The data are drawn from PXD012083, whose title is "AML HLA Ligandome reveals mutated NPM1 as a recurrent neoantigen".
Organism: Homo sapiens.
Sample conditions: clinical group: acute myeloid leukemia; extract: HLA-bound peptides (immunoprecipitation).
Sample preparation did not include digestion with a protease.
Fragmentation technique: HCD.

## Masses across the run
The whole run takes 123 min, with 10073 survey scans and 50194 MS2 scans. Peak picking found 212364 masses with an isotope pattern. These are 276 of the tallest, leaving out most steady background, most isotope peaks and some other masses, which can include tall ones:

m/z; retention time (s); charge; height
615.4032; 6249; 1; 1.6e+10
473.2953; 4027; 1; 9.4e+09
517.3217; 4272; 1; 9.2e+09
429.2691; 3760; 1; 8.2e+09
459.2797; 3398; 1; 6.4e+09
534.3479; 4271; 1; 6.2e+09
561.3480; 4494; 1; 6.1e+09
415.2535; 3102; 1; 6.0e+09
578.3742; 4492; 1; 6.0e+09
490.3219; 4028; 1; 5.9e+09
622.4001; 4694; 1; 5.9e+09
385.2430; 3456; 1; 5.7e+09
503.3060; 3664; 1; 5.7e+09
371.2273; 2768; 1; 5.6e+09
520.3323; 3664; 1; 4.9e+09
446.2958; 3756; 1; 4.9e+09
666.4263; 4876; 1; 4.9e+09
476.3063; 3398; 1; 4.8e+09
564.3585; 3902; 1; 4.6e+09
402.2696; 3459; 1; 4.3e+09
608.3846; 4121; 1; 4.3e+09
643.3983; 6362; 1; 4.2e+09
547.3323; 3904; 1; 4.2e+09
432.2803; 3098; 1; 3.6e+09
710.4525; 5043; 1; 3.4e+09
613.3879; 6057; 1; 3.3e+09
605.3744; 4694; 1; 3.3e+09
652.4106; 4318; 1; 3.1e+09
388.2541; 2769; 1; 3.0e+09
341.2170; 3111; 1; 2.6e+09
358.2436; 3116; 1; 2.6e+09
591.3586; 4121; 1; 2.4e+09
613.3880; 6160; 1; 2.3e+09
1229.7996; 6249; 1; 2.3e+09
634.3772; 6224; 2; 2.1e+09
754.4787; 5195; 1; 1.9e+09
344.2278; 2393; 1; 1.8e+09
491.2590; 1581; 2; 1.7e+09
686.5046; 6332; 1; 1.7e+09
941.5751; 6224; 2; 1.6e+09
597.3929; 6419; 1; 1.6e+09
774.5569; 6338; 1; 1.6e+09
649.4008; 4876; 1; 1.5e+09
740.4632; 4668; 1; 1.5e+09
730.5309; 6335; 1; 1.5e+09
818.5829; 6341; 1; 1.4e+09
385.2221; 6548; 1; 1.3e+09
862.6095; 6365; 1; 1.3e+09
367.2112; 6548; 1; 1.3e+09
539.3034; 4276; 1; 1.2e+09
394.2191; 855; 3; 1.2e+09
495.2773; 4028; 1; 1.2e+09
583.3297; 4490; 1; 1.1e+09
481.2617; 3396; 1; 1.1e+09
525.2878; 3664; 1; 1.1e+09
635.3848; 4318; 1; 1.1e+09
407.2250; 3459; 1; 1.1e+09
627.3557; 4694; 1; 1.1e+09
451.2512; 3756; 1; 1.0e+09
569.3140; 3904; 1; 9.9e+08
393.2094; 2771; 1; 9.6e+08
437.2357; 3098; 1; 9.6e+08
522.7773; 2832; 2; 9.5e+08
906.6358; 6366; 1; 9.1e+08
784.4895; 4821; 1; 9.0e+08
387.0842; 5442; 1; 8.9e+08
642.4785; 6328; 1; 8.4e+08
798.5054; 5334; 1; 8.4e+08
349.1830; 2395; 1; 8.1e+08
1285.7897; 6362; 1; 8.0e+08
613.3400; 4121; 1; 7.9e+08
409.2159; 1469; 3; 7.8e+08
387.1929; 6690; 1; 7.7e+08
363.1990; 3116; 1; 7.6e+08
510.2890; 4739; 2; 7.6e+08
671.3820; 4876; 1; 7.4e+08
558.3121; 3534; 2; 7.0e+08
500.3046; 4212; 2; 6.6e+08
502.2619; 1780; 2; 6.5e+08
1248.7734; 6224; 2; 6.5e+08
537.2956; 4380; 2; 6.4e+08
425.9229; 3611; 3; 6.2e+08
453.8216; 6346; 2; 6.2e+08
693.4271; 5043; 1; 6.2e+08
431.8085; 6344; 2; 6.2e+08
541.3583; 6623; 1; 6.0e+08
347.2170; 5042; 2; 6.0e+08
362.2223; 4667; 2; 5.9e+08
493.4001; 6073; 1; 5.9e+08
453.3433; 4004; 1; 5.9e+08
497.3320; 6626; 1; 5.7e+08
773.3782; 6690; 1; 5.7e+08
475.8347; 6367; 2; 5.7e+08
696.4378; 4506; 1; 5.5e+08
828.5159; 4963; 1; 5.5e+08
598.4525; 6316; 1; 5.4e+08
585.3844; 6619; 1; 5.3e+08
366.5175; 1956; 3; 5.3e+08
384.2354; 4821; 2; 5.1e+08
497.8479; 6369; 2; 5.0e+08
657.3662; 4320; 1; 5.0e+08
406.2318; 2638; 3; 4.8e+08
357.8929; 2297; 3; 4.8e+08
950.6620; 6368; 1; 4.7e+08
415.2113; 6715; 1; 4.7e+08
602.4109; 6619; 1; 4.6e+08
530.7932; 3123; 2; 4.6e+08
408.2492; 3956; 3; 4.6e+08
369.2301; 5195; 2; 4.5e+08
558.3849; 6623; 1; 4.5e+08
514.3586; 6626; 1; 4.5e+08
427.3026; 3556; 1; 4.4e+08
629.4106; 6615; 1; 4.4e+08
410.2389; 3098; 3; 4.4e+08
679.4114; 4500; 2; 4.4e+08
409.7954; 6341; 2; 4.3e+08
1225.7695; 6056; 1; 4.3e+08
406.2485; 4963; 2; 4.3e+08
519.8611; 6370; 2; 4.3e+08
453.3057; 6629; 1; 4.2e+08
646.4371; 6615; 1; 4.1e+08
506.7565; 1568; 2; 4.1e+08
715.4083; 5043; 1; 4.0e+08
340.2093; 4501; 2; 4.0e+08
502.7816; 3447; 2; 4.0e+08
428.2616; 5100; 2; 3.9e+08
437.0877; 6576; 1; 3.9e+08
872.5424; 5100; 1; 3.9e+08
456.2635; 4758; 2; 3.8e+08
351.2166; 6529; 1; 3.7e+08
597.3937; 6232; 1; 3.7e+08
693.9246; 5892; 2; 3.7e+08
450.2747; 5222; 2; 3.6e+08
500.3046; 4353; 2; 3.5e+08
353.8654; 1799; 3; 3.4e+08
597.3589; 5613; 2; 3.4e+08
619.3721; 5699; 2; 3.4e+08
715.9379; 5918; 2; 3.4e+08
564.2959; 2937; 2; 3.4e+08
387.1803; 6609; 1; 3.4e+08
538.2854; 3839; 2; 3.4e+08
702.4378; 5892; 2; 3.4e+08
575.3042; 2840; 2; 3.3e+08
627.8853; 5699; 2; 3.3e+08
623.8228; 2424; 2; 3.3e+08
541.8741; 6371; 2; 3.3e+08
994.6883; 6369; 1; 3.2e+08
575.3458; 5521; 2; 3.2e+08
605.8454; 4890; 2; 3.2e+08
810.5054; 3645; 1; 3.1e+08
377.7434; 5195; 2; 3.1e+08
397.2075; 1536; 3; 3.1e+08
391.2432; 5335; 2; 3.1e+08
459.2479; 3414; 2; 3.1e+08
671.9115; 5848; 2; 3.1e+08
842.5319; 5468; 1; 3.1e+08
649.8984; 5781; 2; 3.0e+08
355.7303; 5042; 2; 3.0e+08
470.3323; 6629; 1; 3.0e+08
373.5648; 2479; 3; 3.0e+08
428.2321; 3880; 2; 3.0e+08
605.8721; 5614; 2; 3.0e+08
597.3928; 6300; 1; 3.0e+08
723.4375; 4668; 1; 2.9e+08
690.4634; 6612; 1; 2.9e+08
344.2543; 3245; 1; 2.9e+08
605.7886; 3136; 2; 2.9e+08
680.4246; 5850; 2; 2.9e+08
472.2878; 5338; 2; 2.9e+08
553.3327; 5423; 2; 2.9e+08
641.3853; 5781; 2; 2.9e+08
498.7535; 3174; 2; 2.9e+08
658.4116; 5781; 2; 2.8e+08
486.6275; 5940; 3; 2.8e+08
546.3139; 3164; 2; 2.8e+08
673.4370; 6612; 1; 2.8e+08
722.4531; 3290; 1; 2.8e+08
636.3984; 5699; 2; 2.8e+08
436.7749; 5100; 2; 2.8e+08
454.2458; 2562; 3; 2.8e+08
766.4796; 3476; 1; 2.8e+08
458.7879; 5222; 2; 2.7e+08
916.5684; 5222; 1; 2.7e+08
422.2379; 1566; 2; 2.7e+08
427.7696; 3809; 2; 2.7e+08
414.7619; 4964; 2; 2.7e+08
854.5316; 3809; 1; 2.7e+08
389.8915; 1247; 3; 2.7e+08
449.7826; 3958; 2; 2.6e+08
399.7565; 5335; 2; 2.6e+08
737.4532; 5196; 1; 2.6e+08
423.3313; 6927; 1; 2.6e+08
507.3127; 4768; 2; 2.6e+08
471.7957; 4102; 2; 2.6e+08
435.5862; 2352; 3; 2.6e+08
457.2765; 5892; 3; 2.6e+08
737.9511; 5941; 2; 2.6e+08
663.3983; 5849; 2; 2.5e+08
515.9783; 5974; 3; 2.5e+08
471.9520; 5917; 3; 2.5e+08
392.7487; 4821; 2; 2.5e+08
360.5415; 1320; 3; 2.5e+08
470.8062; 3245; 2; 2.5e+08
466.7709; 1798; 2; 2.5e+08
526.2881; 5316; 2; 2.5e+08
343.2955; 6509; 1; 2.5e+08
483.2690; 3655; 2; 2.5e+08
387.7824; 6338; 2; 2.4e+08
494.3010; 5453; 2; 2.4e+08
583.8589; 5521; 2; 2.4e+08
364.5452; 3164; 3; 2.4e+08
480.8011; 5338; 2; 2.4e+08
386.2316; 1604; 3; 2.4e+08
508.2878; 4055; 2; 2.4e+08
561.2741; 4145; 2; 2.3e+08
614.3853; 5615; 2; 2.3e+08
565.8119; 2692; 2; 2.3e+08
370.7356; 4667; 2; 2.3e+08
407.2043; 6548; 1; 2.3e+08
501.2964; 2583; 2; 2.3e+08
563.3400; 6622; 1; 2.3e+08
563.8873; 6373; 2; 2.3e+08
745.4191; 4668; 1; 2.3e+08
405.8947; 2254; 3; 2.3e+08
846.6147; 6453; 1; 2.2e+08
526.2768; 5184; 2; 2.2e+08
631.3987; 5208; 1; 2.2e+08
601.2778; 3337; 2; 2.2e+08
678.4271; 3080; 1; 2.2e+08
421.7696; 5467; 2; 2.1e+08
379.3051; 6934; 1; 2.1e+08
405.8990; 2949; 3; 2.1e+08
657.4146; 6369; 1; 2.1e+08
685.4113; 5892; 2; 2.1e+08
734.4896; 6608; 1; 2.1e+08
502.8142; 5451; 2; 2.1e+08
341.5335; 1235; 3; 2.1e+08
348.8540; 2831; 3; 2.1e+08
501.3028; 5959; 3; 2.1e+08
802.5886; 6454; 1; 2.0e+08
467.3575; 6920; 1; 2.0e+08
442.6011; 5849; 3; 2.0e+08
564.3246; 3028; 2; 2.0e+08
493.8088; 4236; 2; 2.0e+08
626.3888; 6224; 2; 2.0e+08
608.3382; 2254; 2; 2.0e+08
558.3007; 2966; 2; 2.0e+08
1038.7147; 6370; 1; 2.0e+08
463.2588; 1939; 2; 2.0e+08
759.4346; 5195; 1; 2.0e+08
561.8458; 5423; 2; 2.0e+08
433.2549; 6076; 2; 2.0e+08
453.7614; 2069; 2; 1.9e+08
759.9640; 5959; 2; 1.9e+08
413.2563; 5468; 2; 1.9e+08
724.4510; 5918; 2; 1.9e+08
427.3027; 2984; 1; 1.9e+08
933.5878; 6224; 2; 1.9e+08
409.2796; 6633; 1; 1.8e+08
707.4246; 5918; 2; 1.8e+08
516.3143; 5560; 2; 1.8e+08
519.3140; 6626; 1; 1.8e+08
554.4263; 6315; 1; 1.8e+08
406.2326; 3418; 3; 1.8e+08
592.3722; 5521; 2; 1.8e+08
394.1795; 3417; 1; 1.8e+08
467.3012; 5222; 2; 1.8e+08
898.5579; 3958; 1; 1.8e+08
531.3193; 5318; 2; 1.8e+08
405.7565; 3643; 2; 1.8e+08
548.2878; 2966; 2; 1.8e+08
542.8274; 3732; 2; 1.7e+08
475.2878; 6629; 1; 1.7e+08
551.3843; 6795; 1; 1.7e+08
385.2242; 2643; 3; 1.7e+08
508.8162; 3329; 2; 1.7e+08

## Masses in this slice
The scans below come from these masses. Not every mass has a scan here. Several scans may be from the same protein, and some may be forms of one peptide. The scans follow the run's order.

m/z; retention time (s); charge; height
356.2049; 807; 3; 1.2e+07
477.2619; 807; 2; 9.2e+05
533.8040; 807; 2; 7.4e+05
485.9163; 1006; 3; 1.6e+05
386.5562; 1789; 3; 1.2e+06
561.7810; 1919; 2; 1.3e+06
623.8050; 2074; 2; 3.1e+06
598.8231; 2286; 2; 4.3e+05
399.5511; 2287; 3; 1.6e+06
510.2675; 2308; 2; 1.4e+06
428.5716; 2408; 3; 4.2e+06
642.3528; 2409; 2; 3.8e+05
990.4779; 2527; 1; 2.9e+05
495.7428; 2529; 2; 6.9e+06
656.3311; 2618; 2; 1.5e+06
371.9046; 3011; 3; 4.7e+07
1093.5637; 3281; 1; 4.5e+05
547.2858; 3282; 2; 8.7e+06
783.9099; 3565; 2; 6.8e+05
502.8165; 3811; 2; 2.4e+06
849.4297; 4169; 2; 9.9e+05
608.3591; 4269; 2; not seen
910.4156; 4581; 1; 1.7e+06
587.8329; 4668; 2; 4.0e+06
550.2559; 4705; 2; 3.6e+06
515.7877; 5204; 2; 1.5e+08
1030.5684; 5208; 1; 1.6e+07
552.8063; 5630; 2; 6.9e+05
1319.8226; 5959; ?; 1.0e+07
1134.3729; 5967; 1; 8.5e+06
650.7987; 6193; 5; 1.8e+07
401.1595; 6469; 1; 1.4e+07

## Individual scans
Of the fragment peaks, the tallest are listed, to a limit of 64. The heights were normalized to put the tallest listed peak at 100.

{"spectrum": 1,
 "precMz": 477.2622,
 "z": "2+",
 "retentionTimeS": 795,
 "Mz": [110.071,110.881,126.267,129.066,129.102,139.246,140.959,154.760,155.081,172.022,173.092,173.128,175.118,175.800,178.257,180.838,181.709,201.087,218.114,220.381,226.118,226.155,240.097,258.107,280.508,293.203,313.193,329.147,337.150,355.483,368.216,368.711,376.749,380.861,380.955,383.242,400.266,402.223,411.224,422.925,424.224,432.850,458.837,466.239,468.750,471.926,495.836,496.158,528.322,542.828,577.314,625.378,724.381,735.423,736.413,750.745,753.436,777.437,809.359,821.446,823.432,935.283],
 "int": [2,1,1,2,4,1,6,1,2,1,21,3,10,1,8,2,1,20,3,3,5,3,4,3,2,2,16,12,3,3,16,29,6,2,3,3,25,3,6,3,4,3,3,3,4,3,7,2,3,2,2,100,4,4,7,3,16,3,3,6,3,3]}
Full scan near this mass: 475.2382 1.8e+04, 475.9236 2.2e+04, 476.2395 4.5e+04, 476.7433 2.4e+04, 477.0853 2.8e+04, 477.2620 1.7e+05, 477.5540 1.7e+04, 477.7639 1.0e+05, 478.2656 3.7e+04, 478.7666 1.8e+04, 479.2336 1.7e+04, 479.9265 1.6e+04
Interpretation: AEQPQPKR
ID confidence: secure
Assignments:
625.38 y(5)
368.71 y(6)-NH3^2
400.27 y(3)
173.09 a(2)
201.09 b(2)
753.44 y(6)
313.19 y(5)^2
329.15 b(3)
175.12 y(1)
736.41 y(6)-NH3
226.12 int QP
240.10 int EQ-H2O
468.75 precursor-NH3^2
226.16 int PK
528.32 y(4)
258.11 int EQ
383.24 y(3)-NH3

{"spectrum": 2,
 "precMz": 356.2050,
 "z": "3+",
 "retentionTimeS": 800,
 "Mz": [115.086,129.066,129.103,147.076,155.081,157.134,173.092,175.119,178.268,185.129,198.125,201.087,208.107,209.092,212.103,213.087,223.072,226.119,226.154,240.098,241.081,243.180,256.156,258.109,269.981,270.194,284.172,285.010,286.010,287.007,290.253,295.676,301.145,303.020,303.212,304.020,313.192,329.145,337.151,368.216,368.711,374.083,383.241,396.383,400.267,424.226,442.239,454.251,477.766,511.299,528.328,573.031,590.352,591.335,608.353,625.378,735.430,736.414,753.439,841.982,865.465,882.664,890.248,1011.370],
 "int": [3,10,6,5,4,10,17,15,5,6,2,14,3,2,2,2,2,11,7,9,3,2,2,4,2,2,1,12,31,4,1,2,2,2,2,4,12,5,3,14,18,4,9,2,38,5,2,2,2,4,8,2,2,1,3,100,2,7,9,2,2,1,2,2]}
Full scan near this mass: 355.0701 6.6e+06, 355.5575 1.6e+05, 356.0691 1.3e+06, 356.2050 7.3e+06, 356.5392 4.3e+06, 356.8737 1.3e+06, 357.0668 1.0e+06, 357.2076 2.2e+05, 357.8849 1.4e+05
Compared with scan 1, the neutral mass is about 113.08 Da heavier. Shared peaks include scan 1's y(1), y(3), y(4), y(5), y(5)^2 and y(6).
Interpretation: IAEQPQPKR
ID confidence: secure
Assignments:
625.38 y(5)
400.27 y(3)
368.71 y(6)-NH3^2
173.09 int AE-CO
175.12 y(1)
201.09 int AE
313.19 y(5)^2
226.12 int QP
157.13 a(2)
383.24 y(3)-NH3
240.10 int EQ-H2O
753.44 y(6)
528.33 y(4)
736.41 y(6)-NH3
226.15 int PK
185.13 b(2)
329.15 int AEQ
424.23 b(4)-H2O
511.30 y(4)-NH3
258.11 int EQ
608.35 y(5)-NH3
198.13 int QP-CO
865.47 y(7)-NH3
303.21 y(2)
256.16 y(4)-NH3^2

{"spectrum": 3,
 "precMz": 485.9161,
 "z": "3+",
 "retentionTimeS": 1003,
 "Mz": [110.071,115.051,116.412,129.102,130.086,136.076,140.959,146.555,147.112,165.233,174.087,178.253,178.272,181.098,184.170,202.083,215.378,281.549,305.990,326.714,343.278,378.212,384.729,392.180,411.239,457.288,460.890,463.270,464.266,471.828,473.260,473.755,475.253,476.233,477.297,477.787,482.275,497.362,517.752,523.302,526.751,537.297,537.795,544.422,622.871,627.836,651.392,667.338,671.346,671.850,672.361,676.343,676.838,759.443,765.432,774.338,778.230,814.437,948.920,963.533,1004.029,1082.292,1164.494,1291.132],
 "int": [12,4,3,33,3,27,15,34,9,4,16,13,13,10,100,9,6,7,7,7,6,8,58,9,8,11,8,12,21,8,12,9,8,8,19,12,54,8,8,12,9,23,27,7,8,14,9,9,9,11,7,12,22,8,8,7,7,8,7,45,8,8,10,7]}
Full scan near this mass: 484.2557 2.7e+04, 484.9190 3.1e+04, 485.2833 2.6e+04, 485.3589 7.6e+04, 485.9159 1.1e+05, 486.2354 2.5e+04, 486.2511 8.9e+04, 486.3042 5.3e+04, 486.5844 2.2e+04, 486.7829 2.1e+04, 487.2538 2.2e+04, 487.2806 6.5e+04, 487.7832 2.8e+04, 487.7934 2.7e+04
Interpretation: NSYQPTNKGRYK
ID confidence: secure
Assignments:
482.28 y(8)^2
963.53 y(8)
129.10 y(1)-H2O
136.08 Imm-Y
537.80 y(9)-NH3^2
537.30 y(9)-H2O^2
174.09 a(2)
627.84 y(10)^2
523.30 y(4)
473.26 y(8)-H2O^2
671.85 y(11)^2 isotope
651.39 y(5)
473.76 y(8)-NH3^2
202.08 b(2)
147.11 y(1)
671.35 y(11)^2
765.43 y(6)
130.09 y(1)-NH3

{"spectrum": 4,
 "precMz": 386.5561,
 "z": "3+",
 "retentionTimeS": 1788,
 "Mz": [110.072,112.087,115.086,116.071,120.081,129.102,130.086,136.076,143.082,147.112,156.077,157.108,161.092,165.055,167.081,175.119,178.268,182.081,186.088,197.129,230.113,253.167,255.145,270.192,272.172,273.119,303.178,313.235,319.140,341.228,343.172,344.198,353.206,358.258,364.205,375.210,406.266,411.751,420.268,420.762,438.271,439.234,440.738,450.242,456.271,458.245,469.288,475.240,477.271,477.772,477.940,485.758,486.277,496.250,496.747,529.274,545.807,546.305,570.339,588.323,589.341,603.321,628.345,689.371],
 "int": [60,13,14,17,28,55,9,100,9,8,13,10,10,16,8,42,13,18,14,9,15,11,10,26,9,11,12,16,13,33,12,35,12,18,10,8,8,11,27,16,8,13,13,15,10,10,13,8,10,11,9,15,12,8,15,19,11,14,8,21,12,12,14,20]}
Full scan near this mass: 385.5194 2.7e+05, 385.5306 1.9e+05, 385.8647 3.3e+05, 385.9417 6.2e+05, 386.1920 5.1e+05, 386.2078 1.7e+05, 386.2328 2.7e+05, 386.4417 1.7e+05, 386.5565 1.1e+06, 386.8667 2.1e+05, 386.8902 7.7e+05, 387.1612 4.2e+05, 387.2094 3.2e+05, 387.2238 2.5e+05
Interpretation: RLAQTLRHY
ID confidence: secure
Assignments:
136.08 Imm-Y
110.07 Imm-H
341.23 b(3)
420.27 b(7)^2
270.19 b(2)
588.32 y(4)
689.37 y(5)
182.08 y(1)
313.24 a(3)
319.14 y(2)
469.29 b(4)
112.09 Imm-R-NH3
411.75 b(7)-NH3^2
253.17 b(2)-NH3
570.34 b(5)
475.24 y(3)

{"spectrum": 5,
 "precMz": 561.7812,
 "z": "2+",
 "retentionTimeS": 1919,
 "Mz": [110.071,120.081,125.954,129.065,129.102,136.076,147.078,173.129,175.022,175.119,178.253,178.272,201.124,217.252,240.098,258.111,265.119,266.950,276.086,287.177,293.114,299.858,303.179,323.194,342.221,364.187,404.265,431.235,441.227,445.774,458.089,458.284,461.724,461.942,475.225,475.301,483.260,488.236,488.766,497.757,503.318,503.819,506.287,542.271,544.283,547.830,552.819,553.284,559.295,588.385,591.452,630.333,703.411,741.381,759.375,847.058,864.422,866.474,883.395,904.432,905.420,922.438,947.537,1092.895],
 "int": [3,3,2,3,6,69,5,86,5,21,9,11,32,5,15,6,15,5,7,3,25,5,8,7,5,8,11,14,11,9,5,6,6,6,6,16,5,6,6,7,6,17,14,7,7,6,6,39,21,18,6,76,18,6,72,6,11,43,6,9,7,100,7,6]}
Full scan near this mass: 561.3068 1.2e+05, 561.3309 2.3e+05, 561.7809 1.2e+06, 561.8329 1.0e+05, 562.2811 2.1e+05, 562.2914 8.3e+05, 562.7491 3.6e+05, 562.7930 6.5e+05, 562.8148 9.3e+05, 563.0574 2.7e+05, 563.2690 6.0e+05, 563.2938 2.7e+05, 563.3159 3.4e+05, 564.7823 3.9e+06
Interpretation: SLYEAQQQR
ID confidence: secure
Assignments:
922.44 y(7)
173.13 a(2)
630.33 y(5)
759.38 y(6)
136.08 Imm-Y
201.12 b(2)
293.11 int YE
175.12 y(1)
559.30 y(4)
265.12 int YE-CO
431.24 y(3)
904.43 y(7)-H2O
303.18 y(2)
364.19 b(3)
542.27 y(4)-NH3
905.42 y(7)-NH3
461.72 y(7)^2
Probable co-eluting peptide: EQYDLATKR (2+, m/z 562.29): b(2) 258.11, y(3) 404.27, y(4) 475.30, y(5) 588.39, y(6) 703.41, y(7) 866.47

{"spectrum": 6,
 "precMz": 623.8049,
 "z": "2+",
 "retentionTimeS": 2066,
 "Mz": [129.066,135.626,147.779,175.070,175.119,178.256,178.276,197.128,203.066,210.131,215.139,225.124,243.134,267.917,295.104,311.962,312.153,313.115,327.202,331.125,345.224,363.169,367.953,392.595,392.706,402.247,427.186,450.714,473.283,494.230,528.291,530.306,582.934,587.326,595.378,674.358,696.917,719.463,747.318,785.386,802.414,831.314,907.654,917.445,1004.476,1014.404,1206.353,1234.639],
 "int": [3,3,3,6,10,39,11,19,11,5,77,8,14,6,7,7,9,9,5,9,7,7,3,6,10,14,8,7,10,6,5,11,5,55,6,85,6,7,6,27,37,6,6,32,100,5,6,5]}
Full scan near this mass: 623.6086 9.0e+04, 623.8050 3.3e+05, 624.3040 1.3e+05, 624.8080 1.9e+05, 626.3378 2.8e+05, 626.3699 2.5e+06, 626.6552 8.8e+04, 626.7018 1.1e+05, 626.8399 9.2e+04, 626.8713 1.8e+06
Interpretation: EISDQSGGAGGLR
ID confidence: secure
Assignments:
1004.48 y(11)
674.36 y(8)
215.14 a(2)
587.33 y(7)
802.41 y(9)
917.45 y(10)
785.39 y(9)-NH3
243.13 b(2)
402.25 y(4)
530.31 y(6)
203.07 int SD
392.71 y(9)-H2O^2
175.12 y(1)
473.28 y(5)
312.15 b(3)-H2O
331.13 int SDQ
313.12 int SDQ-H2O
225.12 b(2)-H2O
427.19 b(4)-H2O
345.22 y(3)
450.71 y(10)-NH3^2
494.23 y(11)-NH3^2
175.07 int SD-CO
129.07 int GA

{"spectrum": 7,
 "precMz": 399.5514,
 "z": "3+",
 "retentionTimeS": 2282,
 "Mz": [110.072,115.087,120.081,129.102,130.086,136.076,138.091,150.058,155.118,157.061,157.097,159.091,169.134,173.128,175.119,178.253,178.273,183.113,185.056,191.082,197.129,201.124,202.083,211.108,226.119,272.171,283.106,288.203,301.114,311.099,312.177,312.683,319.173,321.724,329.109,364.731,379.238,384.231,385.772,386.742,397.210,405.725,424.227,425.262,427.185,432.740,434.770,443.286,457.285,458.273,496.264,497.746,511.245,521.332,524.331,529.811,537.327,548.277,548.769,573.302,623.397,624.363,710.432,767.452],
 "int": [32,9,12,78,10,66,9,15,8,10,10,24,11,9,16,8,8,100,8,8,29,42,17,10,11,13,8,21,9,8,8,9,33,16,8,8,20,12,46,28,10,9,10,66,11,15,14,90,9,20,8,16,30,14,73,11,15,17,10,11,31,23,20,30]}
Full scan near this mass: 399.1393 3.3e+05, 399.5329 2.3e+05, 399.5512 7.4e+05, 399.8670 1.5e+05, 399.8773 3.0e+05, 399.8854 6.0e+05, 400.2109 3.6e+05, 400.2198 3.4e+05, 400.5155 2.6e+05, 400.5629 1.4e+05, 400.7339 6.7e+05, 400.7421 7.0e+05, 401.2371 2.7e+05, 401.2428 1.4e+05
Interpretation: EVSNGSVVHRL
ID confidence: secure
Assignments:
524.33 y(4)
425.26 y(3)
201.12 a(2)
110.07 Imm-H
623.40 y(5)
767.45 y(7)
288.20 y(2)
710.43 y(6)
432.74 y(8)-NH3^2
384.23 y(7)^2
211.11 b(2)-H2O

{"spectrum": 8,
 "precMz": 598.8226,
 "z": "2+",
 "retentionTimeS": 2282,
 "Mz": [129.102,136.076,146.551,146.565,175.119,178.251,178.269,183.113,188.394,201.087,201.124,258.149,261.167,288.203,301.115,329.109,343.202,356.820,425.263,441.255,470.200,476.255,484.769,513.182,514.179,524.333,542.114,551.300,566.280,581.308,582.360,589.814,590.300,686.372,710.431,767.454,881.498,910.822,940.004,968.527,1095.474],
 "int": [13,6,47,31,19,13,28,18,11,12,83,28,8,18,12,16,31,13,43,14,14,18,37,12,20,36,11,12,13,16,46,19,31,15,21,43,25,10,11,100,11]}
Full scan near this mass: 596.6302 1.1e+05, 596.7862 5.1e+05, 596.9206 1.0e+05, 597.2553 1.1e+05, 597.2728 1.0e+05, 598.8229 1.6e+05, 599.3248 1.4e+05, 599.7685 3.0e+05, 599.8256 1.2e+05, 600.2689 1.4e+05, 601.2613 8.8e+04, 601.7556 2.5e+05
Same neutral mass as scan 7, at another charge and at about the same time. The peaks in common include scan 7's y(2), y(3), y(4), y(6) and y(7).
Interpretation: EVSNGSVVHRL
ID confidence: secure
Assignments:
968.53 y(9)
201.12 a(2)
425.26 y(3)
767.45 y(7)
484.77 y(9)^2
524.33 y(4)
881.50 y(8)
710.43 y(6)
589.81 precursor-H2O^2
476.26 y(9)-NH3^2
288.20 y(2)
441.26 y(8)^2

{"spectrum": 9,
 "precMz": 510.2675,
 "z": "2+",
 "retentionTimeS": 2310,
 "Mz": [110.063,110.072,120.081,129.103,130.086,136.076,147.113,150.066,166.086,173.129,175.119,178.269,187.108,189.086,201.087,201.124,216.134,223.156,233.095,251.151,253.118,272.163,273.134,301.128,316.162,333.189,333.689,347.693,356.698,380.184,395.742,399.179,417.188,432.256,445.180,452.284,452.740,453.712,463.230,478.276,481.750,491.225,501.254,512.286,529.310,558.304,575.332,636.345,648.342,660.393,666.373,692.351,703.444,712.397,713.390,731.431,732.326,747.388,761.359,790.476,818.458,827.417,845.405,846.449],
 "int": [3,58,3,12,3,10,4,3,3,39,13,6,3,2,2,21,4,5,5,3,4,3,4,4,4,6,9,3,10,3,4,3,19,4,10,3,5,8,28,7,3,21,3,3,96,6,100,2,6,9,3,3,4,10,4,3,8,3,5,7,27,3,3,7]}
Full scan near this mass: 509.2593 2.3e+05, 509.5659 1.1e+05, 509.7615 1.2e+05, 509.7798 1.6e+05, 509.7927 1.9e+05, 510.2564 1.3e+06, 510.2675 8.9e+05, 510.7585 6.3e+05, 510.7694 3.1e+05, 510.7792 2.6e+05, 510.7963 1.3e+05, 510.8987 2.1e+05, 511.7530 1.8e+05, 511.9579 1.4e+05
Interpretation: [Gln->pyro-Glu]-QELHPVSAR
ID confidence: secure
Assignments:
529.31 y(5)
110.07 Imm-H
463.23 a(4)
491.23 b(4)
175.12 y(1)
333.69 y(6)^2
333.19 y(3)
432.26 y(4)
316.16 y(3)-NH3
512.29 y(5)-NH3
666.37 y(6)
845.41 b(8)
827.42 b(8)-H2O

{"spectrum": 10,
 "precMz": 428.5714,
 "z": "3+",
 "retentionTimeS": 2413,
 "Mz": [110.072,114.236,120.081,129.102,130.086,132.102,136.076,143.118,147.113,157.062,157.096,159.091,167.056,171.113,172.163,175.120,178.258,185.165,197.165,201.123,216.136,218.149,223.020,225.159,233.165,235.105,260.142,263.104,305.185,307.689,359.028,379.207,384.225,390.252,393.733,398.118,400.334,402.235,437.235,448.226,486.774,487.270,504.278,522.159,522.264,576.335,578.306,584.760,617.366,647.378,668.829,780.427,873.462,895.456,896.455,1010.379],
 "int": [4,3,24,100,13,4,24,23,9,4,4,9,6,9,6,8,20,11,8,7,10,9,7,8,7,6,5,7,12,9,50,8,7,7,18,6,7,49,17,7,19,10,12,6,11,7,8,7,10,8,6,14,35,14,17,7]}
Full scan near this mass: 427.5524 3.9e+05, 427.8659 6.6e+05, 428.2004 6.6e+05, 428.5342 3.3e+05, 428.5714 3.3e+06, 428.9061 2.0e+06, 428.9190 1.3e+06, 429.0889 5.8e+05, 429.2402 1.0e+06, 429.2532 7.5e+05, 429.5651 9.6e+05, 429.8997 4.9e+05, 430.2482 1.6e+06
Interpretation: KLFDYSKPSAK
ID confidence: secure
Assignments:
129.10 y(1)-H2O
402.24 y(4)
120.08 Imm-F
136.08 Imm-Y
895.46 y(8)
780.43 y(7)
130.09 y(1)-NH3
305.19 y(3)
504.28 b(4)
617.37 y(6)
218.15 y(2)
147.11 y(1)
578.31 y(10)^2
225.16 b(2)-NH3
384.23 y(4)-H2O
448.23 y(8)^2
201.12 y(2)-NH3

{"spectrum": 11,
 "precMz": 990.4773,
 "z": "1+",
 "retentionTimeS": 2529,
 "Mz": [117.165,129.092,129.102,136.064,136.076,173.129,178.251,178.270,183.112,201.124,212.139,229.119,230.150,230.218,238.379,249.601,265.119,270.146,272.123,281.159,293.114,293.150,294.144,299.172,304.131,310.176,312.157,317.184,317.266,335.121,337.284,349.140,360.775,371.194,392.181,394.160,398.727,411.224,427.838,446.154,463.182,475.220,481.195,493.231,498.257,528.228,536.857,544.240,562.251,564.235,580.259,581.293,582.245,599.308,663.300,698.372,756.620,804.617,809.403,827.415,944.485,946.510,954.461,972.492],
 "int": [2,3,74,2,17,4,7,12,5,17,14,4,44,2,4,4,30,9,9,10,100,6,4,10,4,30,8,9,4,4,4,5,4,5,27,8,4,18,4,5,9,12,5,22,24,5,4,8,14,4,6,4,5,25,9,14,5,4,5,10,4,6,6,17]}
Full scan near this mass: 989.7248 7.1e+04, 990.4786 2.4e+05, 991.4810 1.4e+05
Interpretation: YEVTSTKY
ID confidence: secure
Assignments:
293.11 b(2)
230.15 int TK
265.12 a(2)
310.18 y(2)
392.18 b(3)
599.31 y(5)
498.26 y(4)
493.23 b(4)
411.22 y(3)
201.12 int VT
136.08 Imm-Y
562.25 b(5)-H2O
698.37 y(6)
212.14 int TK-H2O
475.22 b(4)-H2O
299.17 int STK-H2O
827.42 y(7)
317.18 int STK
663.30 b(6)-H2O
580.26 b(5)
809.40 b(7)
183.11 int VT-H2O
581.29 y(5)-H2O
229.12 int EV
173.13 int VT-CO

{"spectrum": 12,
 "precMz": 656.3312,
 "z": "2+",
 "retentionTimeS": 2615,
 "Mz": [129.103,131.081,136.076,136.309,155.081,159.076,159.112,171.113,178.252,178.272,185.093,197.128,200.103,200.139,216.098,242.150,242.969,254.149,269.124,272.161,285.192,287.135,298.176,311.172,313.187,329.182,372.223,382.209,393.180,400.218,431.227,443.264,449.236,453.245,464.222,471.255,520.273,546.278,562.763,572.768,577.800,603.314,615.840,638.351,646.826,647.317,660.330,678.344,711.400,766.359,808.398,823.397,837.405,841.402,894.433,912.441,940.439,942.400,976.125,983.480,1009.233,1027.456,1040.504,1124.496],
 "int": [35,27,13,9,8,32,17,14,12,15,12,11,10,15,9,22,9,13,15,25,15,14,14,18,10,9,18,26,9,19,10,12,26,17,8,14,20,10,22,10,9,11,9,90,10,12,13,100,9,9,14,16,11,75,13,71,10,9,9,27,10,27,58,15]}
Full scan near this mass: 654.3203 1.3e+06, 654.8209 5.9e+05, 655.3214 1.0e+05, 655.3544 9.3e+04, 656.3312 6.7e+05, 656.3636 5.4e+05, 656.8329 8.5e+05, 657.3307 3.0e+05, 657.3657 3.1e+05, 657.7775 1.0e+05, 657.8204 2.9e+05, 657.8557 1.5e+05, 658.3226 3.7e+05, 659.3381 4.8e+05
Interpretation: SALGAAYGTAKSGTG
ID confidence: secure
Assignments:
678.34 y(8)
841.40 y(9)
912.44 y(10)
1040.50 y(12)
159.08 b(2)
131.08 a(2)
983.48 y(11)
449.24 y(5)
382.21 b(5)-H2O
272.16 b(3)
242.15 int ALG
520.27 y(6)
400.22 b(5)
372.22 a(5)
311.17 b(4)-H2O
453.25 b(6)-H2O
823.40 y(9)-H2O
200.14 int AK
171.11 int LG
471.26 b(6)
254.15 b(3)-H2O
136.08 Imm-Y
660.33 y(8)-H2O
894.43 y(10)-H2O
443.26 a(6)
603.31 y(7)-H2O
313.19 int ALGA
200.10 int GAA
431.23 y(5)-H2O
329.18 b(4)
393.18 int AYGT
216.10 y(3)-H2O

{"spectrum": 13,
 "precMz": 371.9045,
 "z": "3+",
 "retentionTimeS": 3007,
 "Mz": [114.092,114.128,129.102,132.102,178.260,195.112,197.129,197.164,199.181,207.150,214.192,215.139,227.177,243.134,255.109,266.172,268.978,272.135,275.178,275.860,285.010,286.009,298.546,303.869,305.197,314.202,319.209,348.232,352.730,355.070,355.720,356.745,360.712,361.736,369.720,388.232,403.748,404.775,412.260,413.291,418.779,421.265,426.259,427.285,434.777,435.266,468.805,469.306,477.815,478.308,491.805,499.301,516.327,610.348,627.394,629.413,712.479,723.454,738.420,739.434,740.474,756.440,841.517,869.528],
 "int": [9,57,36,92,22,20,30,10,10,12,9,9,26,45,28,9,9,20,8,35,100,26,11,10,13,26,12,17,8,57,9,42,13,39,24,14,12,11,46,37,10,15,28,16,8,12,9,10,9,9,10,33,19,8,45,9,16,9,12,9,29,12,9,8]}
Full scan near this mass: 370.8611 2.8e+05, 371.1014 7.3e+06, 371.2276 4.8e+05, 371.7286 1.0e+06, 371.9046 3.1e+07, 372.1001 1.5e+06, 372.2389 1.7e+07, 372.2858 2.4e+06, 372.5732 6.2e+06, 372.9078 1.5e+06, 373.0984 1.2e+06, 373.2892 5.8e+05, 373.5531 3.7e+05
Interpretation: no peptide assigned

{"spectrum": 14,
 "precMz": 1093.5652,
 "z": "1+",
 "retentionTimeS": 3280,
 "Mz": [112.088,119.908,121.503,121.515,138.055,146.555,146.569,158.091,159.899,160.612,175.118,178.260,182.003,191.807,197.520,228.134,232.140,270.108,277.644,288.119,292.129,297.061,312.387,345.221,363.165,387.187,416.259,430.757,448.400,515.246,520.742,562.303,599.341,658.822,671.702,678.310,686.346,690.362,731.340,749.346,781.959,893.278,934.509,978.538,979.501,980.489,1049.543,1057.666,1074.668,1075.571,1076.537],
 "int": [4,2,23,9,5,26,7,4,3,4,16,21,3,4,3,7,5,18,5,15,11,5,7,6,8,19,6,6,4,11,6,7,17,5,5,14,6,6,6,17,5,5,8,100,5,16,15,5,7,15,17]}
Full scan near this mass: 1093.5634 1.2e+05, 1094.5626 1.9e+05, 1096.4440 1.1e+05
Interpretation: DTAVQYAIGR
ID confidence: secure
Assignments:
978.54 y(9)
387.19 b(4)
1076.54 precursor-NH3
749.35 b(7)
175.12 y(1)
288.12 b(3)
678.31 b(6)
292.13 int QY
515.25 b(5)
363.17 int QYA
562.30 y(5)-NH3
228.13 int VQ
690.36 y(6)-NH3
731.34 b(7)-H2O
345.22 y(3)
416.26 y(4)
232.14 y(2)
112.09 Imm-R-NH3

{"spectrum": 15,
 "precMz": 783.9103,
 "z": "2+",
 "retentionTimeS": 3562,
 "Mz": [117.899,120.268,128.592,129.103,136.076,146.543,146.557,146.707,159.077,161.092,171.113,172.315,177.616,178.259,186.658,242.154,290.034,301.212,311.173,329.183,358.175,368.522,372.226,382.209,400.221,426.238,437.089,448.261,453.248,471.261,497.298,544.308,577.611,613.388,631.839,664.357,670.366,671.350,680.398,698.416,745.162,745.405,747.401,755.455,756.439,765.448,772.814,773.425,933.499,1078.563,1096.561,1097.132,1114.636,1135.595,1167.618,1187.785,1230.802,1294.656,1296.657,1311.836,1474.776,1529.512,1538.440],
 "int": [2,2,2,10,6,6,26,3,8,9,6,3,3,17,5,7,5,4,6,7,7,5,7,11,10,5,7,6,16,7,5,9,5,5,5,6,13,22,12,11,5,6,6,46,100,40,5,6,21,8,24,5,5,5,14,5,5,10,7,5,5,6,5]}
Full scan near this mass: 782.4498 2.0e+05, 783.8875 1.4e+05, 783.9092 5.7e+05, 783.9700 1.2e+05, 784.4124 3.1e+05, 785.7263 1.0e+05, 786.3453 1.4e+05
Relative to scan 12, the neutral mass is about 255.16 Da heavier. Recurring here: scan 12's b(2), b(4), b(5) and b(6). Moved by the same mass: that scan's y(8) to 933.50 (y(11) here), y(9) to 1096.56 (y(12) here), y(10) to 1167.62 (y(13) here).
Interpretation: SALGAAYGTAKSGTGIAA
ID confidence: probable
Assignments:
1096.56 y(12)
933.50 y(11)
453.25 b(6)-H2O
1167.62 y(13)
382.21 b(5)-H2O
400.22 b(5)
161.09 y(2)
159.08 b(2)
1078.56 b(12)
329.18 b(4)
471.26 b(6)
372.23 a(5)
311.17 b(4)-H2O
136.08 Imm-Y
1135.60 b(13)

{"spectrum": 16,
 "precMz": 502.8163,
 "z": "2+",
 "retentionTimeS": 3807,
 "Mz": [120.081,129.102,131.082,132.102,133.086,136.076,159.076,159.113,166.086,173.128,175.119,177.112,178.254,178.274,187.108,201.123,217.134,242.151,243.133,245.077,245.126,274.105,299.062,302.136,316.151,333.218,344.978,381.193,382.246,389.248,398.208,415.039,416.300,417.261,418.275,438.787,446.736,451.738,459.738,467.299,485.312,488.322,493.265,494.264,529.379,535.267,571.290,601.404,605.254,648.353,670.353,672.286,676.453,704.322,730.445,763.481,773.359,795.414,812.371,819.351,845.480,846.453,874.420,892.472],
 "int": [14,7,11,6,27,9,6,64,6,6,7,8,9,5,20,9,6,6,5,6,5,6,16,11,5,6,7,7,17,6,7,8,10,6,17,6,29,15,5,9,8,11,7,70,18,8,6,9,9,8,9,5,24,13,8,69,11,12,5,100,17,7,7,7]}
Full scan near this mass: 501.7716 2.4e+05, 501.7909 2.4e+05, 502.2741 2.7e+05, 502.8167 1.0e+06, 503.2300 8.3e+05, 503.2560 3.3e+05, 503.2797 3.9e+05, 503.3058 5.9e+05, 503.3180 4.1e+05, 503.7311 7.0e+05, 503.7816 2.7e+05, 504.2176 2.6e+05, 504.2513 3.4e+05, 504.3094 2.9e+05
Interpretation: AGISFIIKR
ID confidence: secure
Assignments:
763.48 y(6)
676.45 y(5)
529.38 y(4)
382.25 y(6)^2
120.08 Imm-F
416.30 y(3)
467.30 y(8)^2
175.12 y(1)
438.79 y(7)^2
242.15 b(3)

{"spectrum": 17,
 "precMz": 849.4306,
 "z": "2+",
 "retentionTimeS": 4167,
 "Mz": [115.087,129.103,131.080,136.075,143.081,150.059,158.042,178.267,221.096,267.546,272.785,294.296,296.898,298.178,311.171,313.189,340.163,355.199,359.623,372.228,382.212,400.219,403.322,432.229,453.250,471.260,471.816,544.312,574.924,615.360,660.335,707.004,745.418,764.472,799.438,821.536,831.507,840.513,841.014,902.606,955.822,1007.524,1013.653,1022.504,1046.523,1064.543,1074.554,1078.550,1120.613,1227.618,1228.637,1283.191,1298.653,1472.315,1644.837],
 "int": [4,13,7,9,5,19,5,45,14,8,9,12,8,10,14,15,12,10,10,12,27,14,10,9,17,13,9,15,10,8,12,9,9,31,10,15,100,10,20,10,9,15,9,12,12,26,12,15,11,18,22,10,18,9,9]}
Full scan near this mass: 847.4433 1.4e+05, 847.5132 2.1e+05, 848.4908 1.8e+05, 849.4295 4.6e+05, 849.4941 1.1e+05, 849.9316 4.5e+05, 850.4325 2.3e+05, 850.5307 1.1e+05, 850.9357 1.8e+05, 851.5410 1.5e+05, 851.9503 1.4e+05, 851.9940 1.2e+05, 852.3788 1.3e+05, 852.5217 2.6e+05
Compared with scan 15, this peptide measures about 131.04 Da heavier. Shared peaks include that scan's b(5), b(6) and b(12). Shifted by that mass: that scan's y(11) to 1064.54 (y(12) here), y(12) to 1227.62 (y(13) here), y(13) to 1298.65 (y(14) here).
Interpretation: SALGAAYGTAKSGTGIAAM
ID confidence: probable
Assignments:
382.21 b(5)-H2O
1064.54 y(12)
150.06 y(1)
1227.62 y(13)
1298.65 y(14)
453.25 b(6)-H2O
1078.55 b(12)
313.19 int ALGA
1007.52 y(11)
311.17 b(4)-H2O
400.22 b(5)
221.10 y(2)
471.26 b(6)
1046.52 y(12)-H2O
372.23 a(5)
136.08 Imm-Y
131.08 a(2)

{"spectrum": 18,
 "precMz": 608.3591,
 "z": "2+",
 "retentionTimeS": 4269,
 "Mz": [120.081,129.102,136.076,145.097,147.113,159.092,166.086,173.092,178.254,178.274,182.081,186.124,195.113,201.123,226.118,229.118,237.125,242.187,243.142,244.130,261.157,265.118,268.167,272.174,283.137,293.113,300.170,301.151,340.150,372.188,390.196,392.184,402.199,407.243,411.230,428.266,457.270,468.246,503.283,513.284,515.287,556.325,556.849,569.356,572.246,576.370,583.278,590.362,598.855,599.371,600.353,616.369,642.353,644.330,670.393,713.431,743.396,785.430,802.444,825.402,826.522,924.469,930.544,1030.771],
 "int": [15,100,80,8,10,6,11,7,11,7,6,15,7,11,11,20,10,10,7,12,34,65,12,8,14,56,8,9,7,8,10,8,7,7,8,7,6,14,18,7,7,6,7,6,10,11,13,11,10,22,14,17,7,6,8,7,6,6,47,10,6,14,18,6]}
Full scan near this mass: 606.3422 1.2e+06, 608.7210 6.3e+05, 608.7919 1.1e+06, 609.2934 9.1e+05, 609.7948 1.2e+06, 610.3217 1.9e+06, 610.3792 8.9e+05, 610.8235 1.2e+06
Interpretation: ATLKWILENK
ID confidence: secure
Assignments:
129.10 y(1)-H2O
802.44 y(6)
261.16 y(2)
930.54 y(7)
503.28 y(4)
616.37 y(5)
600.35 b(5)
244.13 y(2)-NH3
268.17 b(3)-H2O
147.11 y(1)
390.20 y(3)
145.10 a(2)
372.19 y(3)-H2O
713.43 b(6)
428.27 int LKW
173.09 b(2)
826.52 b(7)
159.09 Imm-W

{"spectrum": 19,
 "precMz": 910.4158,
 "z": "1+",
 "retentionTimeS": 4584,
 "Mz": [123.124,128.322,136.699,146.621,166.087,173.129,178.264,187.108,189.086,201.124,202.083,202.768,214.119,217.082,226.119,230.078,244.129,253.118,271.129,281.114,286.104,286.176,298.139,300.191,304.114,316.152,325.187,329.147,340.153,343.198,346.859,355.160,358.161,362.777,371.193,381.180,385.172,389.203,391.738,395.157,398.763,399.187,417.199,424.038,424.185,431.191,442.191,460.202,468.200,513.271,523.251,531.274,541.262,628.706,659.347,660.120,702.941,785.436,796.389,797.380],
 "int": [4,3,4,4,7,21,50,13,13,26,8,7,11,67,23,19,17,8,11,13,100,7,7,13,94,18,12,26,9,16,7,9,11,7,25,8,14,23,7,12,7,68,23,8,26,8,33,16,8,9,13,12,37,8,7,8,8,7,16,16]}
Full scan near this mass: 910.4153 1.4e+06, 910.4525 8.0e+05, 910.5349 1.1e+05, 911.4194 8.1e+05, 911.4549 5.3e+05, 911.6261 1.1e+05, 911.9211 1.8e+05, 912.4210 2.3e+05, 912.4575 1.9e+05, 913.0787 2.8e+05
Interpretation: SESIVNDF
ID confidence: secure
Assignments:
304.11 b(3)
399.19 b(4)-H2O
217.08 b(2)
329.15 int VND
389.20 a(4)
417.20 b(4)
281.11 y(2)
189.09 a(2)
300.19 int SIV
395.16 y(3)
166.09 y(1)

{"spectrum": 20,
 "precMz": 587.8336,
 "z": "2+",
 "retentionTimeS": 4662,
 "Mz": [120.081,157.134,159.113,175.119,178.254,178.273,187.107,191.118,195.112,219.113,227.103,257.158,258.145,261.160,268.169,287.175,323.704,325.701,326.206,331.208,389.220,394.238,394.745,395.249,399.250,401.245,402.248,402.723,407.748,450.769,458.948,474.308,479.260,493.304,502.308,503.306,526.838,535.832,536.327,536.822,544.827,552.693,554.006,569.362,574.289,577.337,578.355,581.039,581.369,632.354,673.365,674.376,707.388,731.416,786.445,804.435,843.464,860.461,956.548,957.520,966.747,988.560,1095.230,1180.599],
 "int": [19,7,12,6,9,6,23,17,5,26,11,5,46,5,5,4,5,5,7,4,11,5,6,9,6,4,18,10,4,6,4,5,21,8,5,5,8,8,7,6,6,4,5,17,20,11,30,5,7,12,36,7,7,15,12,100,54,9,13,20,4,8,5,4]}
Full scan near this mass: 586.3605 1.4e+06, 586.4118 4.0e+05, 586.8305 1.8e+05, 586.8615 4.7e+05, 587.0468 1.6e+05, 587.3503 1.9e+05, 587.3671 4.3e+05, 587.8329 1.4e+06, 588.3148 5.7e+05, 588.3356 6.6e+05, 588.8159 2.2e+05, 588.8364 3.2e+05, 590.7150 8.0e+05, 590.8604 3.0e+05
Interpretation: FAIGIVGDAGVR
ID confidence: secure
Assignments:
843.46 y(9)
673.37 y(7)
219.11 b(2)
574.29 y(6)
120.08 Imm-F
402.25 y(4)
191.12 a(2)
956.55 y(10)
786.45 y(8)
389.22 b(4)
175.12 y(1)
257.16 y(2)-NH3
502.31 b(5)
474.31 a(5)
331.21 y(3)

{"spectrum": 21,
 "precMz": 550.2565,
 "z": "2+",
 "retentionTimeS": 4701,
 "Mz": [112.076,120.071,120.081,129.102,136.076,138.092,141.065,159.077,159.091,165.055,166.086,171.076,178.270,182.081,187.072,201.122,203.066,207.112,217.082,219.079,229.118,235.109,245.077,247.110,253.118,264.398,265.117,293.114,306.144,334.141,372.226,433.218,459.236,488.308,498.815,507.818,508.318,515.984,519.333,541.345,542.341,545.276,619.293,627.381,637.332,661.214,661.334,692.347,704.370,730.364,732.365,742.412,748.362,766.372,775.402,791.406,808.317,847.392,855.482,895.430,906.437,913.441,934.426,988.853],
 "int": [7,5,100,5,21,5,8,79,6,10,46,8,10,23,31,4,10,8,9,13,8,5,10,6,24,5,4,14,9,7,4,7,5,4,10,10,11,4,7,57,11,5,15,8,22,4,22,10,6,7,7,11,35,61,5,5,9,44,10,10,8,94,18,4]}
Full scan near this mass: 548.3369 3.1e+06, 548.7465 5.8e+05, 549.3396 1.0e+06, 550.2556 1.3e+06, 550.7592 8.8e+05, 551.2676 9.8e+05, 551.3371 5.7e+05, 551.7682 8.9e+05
Interpretation: DAFERIDSF
ID confidence: secure
Assignments:
120.08 Imm-F
913.44 y(7)
159.08 a(2)
766.37 y(6)
166.09 y(1)
847.39 b(7)
748.36 y(6)-H2O
187.07 b(2)
253.12 y(2)
637.33 y(5)
934.43 b(8)
895.43 y(7)-H2O
203.07 int DS
306.14 a(3)
229.12 int ID
906.44 a(8)
732.37 b(6)
433.22 int FER
334.14 b(3)
704.37 a(6)
235.11 y(2)-H2O
201.12 int ID-CO

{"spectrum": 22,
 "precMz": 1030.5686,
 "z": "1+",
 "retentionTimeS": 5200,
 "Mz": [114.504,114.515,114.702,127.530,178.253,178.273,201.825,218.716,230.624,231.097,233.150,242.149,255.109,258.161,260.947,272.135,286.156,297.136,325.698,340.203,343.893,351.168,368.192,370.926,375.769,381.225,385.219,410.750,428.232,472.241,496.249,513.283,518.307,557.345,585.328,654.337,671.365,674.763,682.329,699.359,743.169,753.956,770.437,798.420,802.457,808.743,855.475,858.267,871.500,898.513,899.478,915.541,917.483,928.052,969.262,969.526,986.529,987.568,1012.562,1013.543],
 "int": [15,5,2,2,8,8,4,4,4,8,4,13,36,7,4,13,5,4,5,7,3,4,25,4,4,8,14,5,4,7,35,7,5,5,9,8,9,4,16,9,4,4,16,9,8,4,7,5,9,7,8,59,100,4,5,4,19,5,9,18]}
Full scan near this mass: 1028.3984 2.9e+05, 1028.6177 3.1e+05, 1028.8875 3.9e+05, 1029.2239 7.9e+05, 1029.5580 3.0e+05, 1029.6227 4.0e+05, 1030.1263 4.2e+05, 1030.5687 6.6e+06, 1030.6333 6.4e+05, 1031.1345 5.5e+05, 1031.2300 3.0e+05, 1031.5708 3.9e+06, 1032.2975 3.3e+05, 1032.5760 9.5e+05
Interpretation: DRLQWVTI
ID confidence: secure
Assignments:
915.54 y(7)
496.25 b(4)-NH3
1013.54 precursor-NH3
682.33 b(5)-NH3
770.44 a(6)
385.22 b(3)
272.14 b(2)
671.37 a(5)
1012.56 precursor-H2O
798.42 b(6)
699.36 b(5)
899.48 b(7)
898.51 y(7)-NH3
513.28 b(4)
518.31 y(4)
233.15 y(2)
428.23 int LQW

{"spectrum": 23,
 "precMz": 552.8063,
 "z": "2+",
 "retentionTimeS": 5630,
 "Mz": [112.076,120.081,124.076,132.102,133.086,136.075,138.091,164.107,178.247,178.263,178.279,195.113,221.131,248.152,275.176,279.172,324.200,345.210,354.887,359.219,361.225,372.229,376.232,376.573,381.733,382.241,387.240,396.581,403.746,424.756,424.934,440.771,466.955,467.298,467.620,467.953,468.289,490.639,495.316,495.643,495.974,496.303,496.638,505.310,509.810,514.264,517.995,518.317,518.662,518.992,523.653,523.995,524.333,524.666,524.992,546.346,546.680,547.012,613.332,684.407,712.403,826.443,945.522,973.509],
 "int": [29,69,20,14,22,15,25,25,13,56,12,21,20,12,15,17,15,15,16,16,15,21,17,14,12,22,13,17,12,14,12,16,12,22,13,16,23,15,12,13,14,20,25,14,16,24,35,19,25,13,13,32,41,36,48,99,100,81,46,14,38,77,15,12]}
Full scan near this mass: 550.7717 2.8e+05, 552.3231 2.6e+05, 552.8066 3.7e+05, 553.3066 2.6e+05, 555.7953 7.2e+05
Interpretation: DRIEVVNFL
ID confidence: secure
Assignments:
826.44 b(7)
120.08 Imm-F
613.33 b(5)
712.40 b(6)
514.26 b(4)
279.17 y(2)
945.52 a(8)
132.10 y(1)
684.41 a(6)
973.51 b(8)

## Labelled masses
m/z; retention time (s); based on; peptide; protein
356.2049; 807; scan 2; IAEQPQPKR; CDC42SE2
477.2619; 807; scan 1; AEQPQPKR; CDC42SE2
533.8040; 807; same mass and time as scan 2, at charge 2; IAEQPQPKR; CDC42SE2
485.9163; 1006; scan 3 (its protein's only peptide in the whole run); NSYQPTNKGRYK; DDX46 (rests on one peptide)
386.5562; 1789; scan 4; RLAQTLRHY; SNX17
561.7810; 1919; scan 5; SLYEAQQQR; ZMYM3
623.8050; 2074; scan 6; EISDQSGGAGGLR; TMED10
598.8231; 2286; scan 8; EVSNGSVVHRL; ZMYM3
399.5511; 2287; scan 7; EVSNGSVVHRL; ZMYM3
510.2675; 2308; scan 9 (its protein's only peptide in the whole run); [Gln->pyro-Glu]-QELHPVSAR; ITGA7 (rests on one peptide)
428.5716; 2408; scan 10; KLFDYSKPSAK; CSTF1
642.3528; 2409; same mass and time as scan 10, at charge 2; KLFDYSKPSAK; CSTF1
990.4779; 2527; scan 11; YEVTSTKY; TMEM258
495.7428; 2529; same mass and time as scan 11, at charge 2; YEVTSTKY; TMEM258
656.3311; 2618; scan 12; SALGAAYGTAKSGTG; ATP6V0C
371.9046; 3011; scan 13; unassigned; -
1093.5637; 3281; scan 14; DTAVQYAIGR; CSTF1
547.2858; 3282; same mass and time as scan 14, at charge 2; DTAVQYAIGR; CSTF1
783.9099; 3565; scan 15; SALGAAYGTAKSGTGIAA; ATP6V0C
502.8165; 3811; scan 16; AGISFIIKR; GTF2I
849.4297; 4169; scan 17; SALGAAYGTAKSGTGIAAM; ATP6V0C
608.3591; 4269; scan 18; ATLKWILENK; GTF2I (or a close relative)
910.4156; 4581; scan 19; SESIVNDF; TMED10
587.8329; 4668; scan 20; FAIGIVGDAGVR; ATP6V0C
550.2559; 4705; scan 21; DAFERIDSF; TMF1
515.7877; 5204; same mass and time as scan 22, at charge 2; DRLQWVTI; SNX17
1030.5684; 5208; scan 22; DRLQWVTI; SNX17
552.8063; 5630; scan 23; DRIEVVNFL; ERLIN2
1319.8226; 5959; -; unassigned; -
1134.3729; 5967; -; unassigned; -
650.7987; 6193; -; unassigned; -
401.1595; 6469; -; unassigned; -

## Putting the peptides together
- Scans 1 and 2: 2 peptides of CDC42 small effector protein 2 (CDC42SE2, Q9NRR3). These scans cover residues 12-20 of its 84 residues.
- Scans 4 and 22: 2 peptides of Sorting nexin-17 (SNX17, Q15036). These scans cover residues 261-269 and 357-364 of its 470 residues.
- Scans 5, 7 and 8: 2 peptides of Zinc finger MYM-type protein 3 (ZMYM3, Q14202). These scans cover residues 387-395 and 421-431 of its 1370 residues.
- Scans 6 and 19: 2 peptides of Transmembrane emp24 domain-containing protein 10 (TMED10, P49755). These scans cover residues 59-71 and 158-165 of its 219 residues.
- Scans 10 and 14: 2 peptides of Cleavage stimulation factor subunit 1 (CSTF1, Q05048). These scans cover residues 62-71 and 198-208 of its 431 residues.
- Scans 12, 15, 17 and 20: 4 peptides of V-type proton ATPase 16 kDa proteolipid subunit c (ATP6V0C, P27449). These scans cover residues 26-44 and 108-119 of its 155 residues.
- Scans 16 and 18: 2 peptides of General transcription factor II-I (GTF2I, P78347). These scans cover residues 168-186 of its 998 residues. 1 of the peptides could also come from a close relative.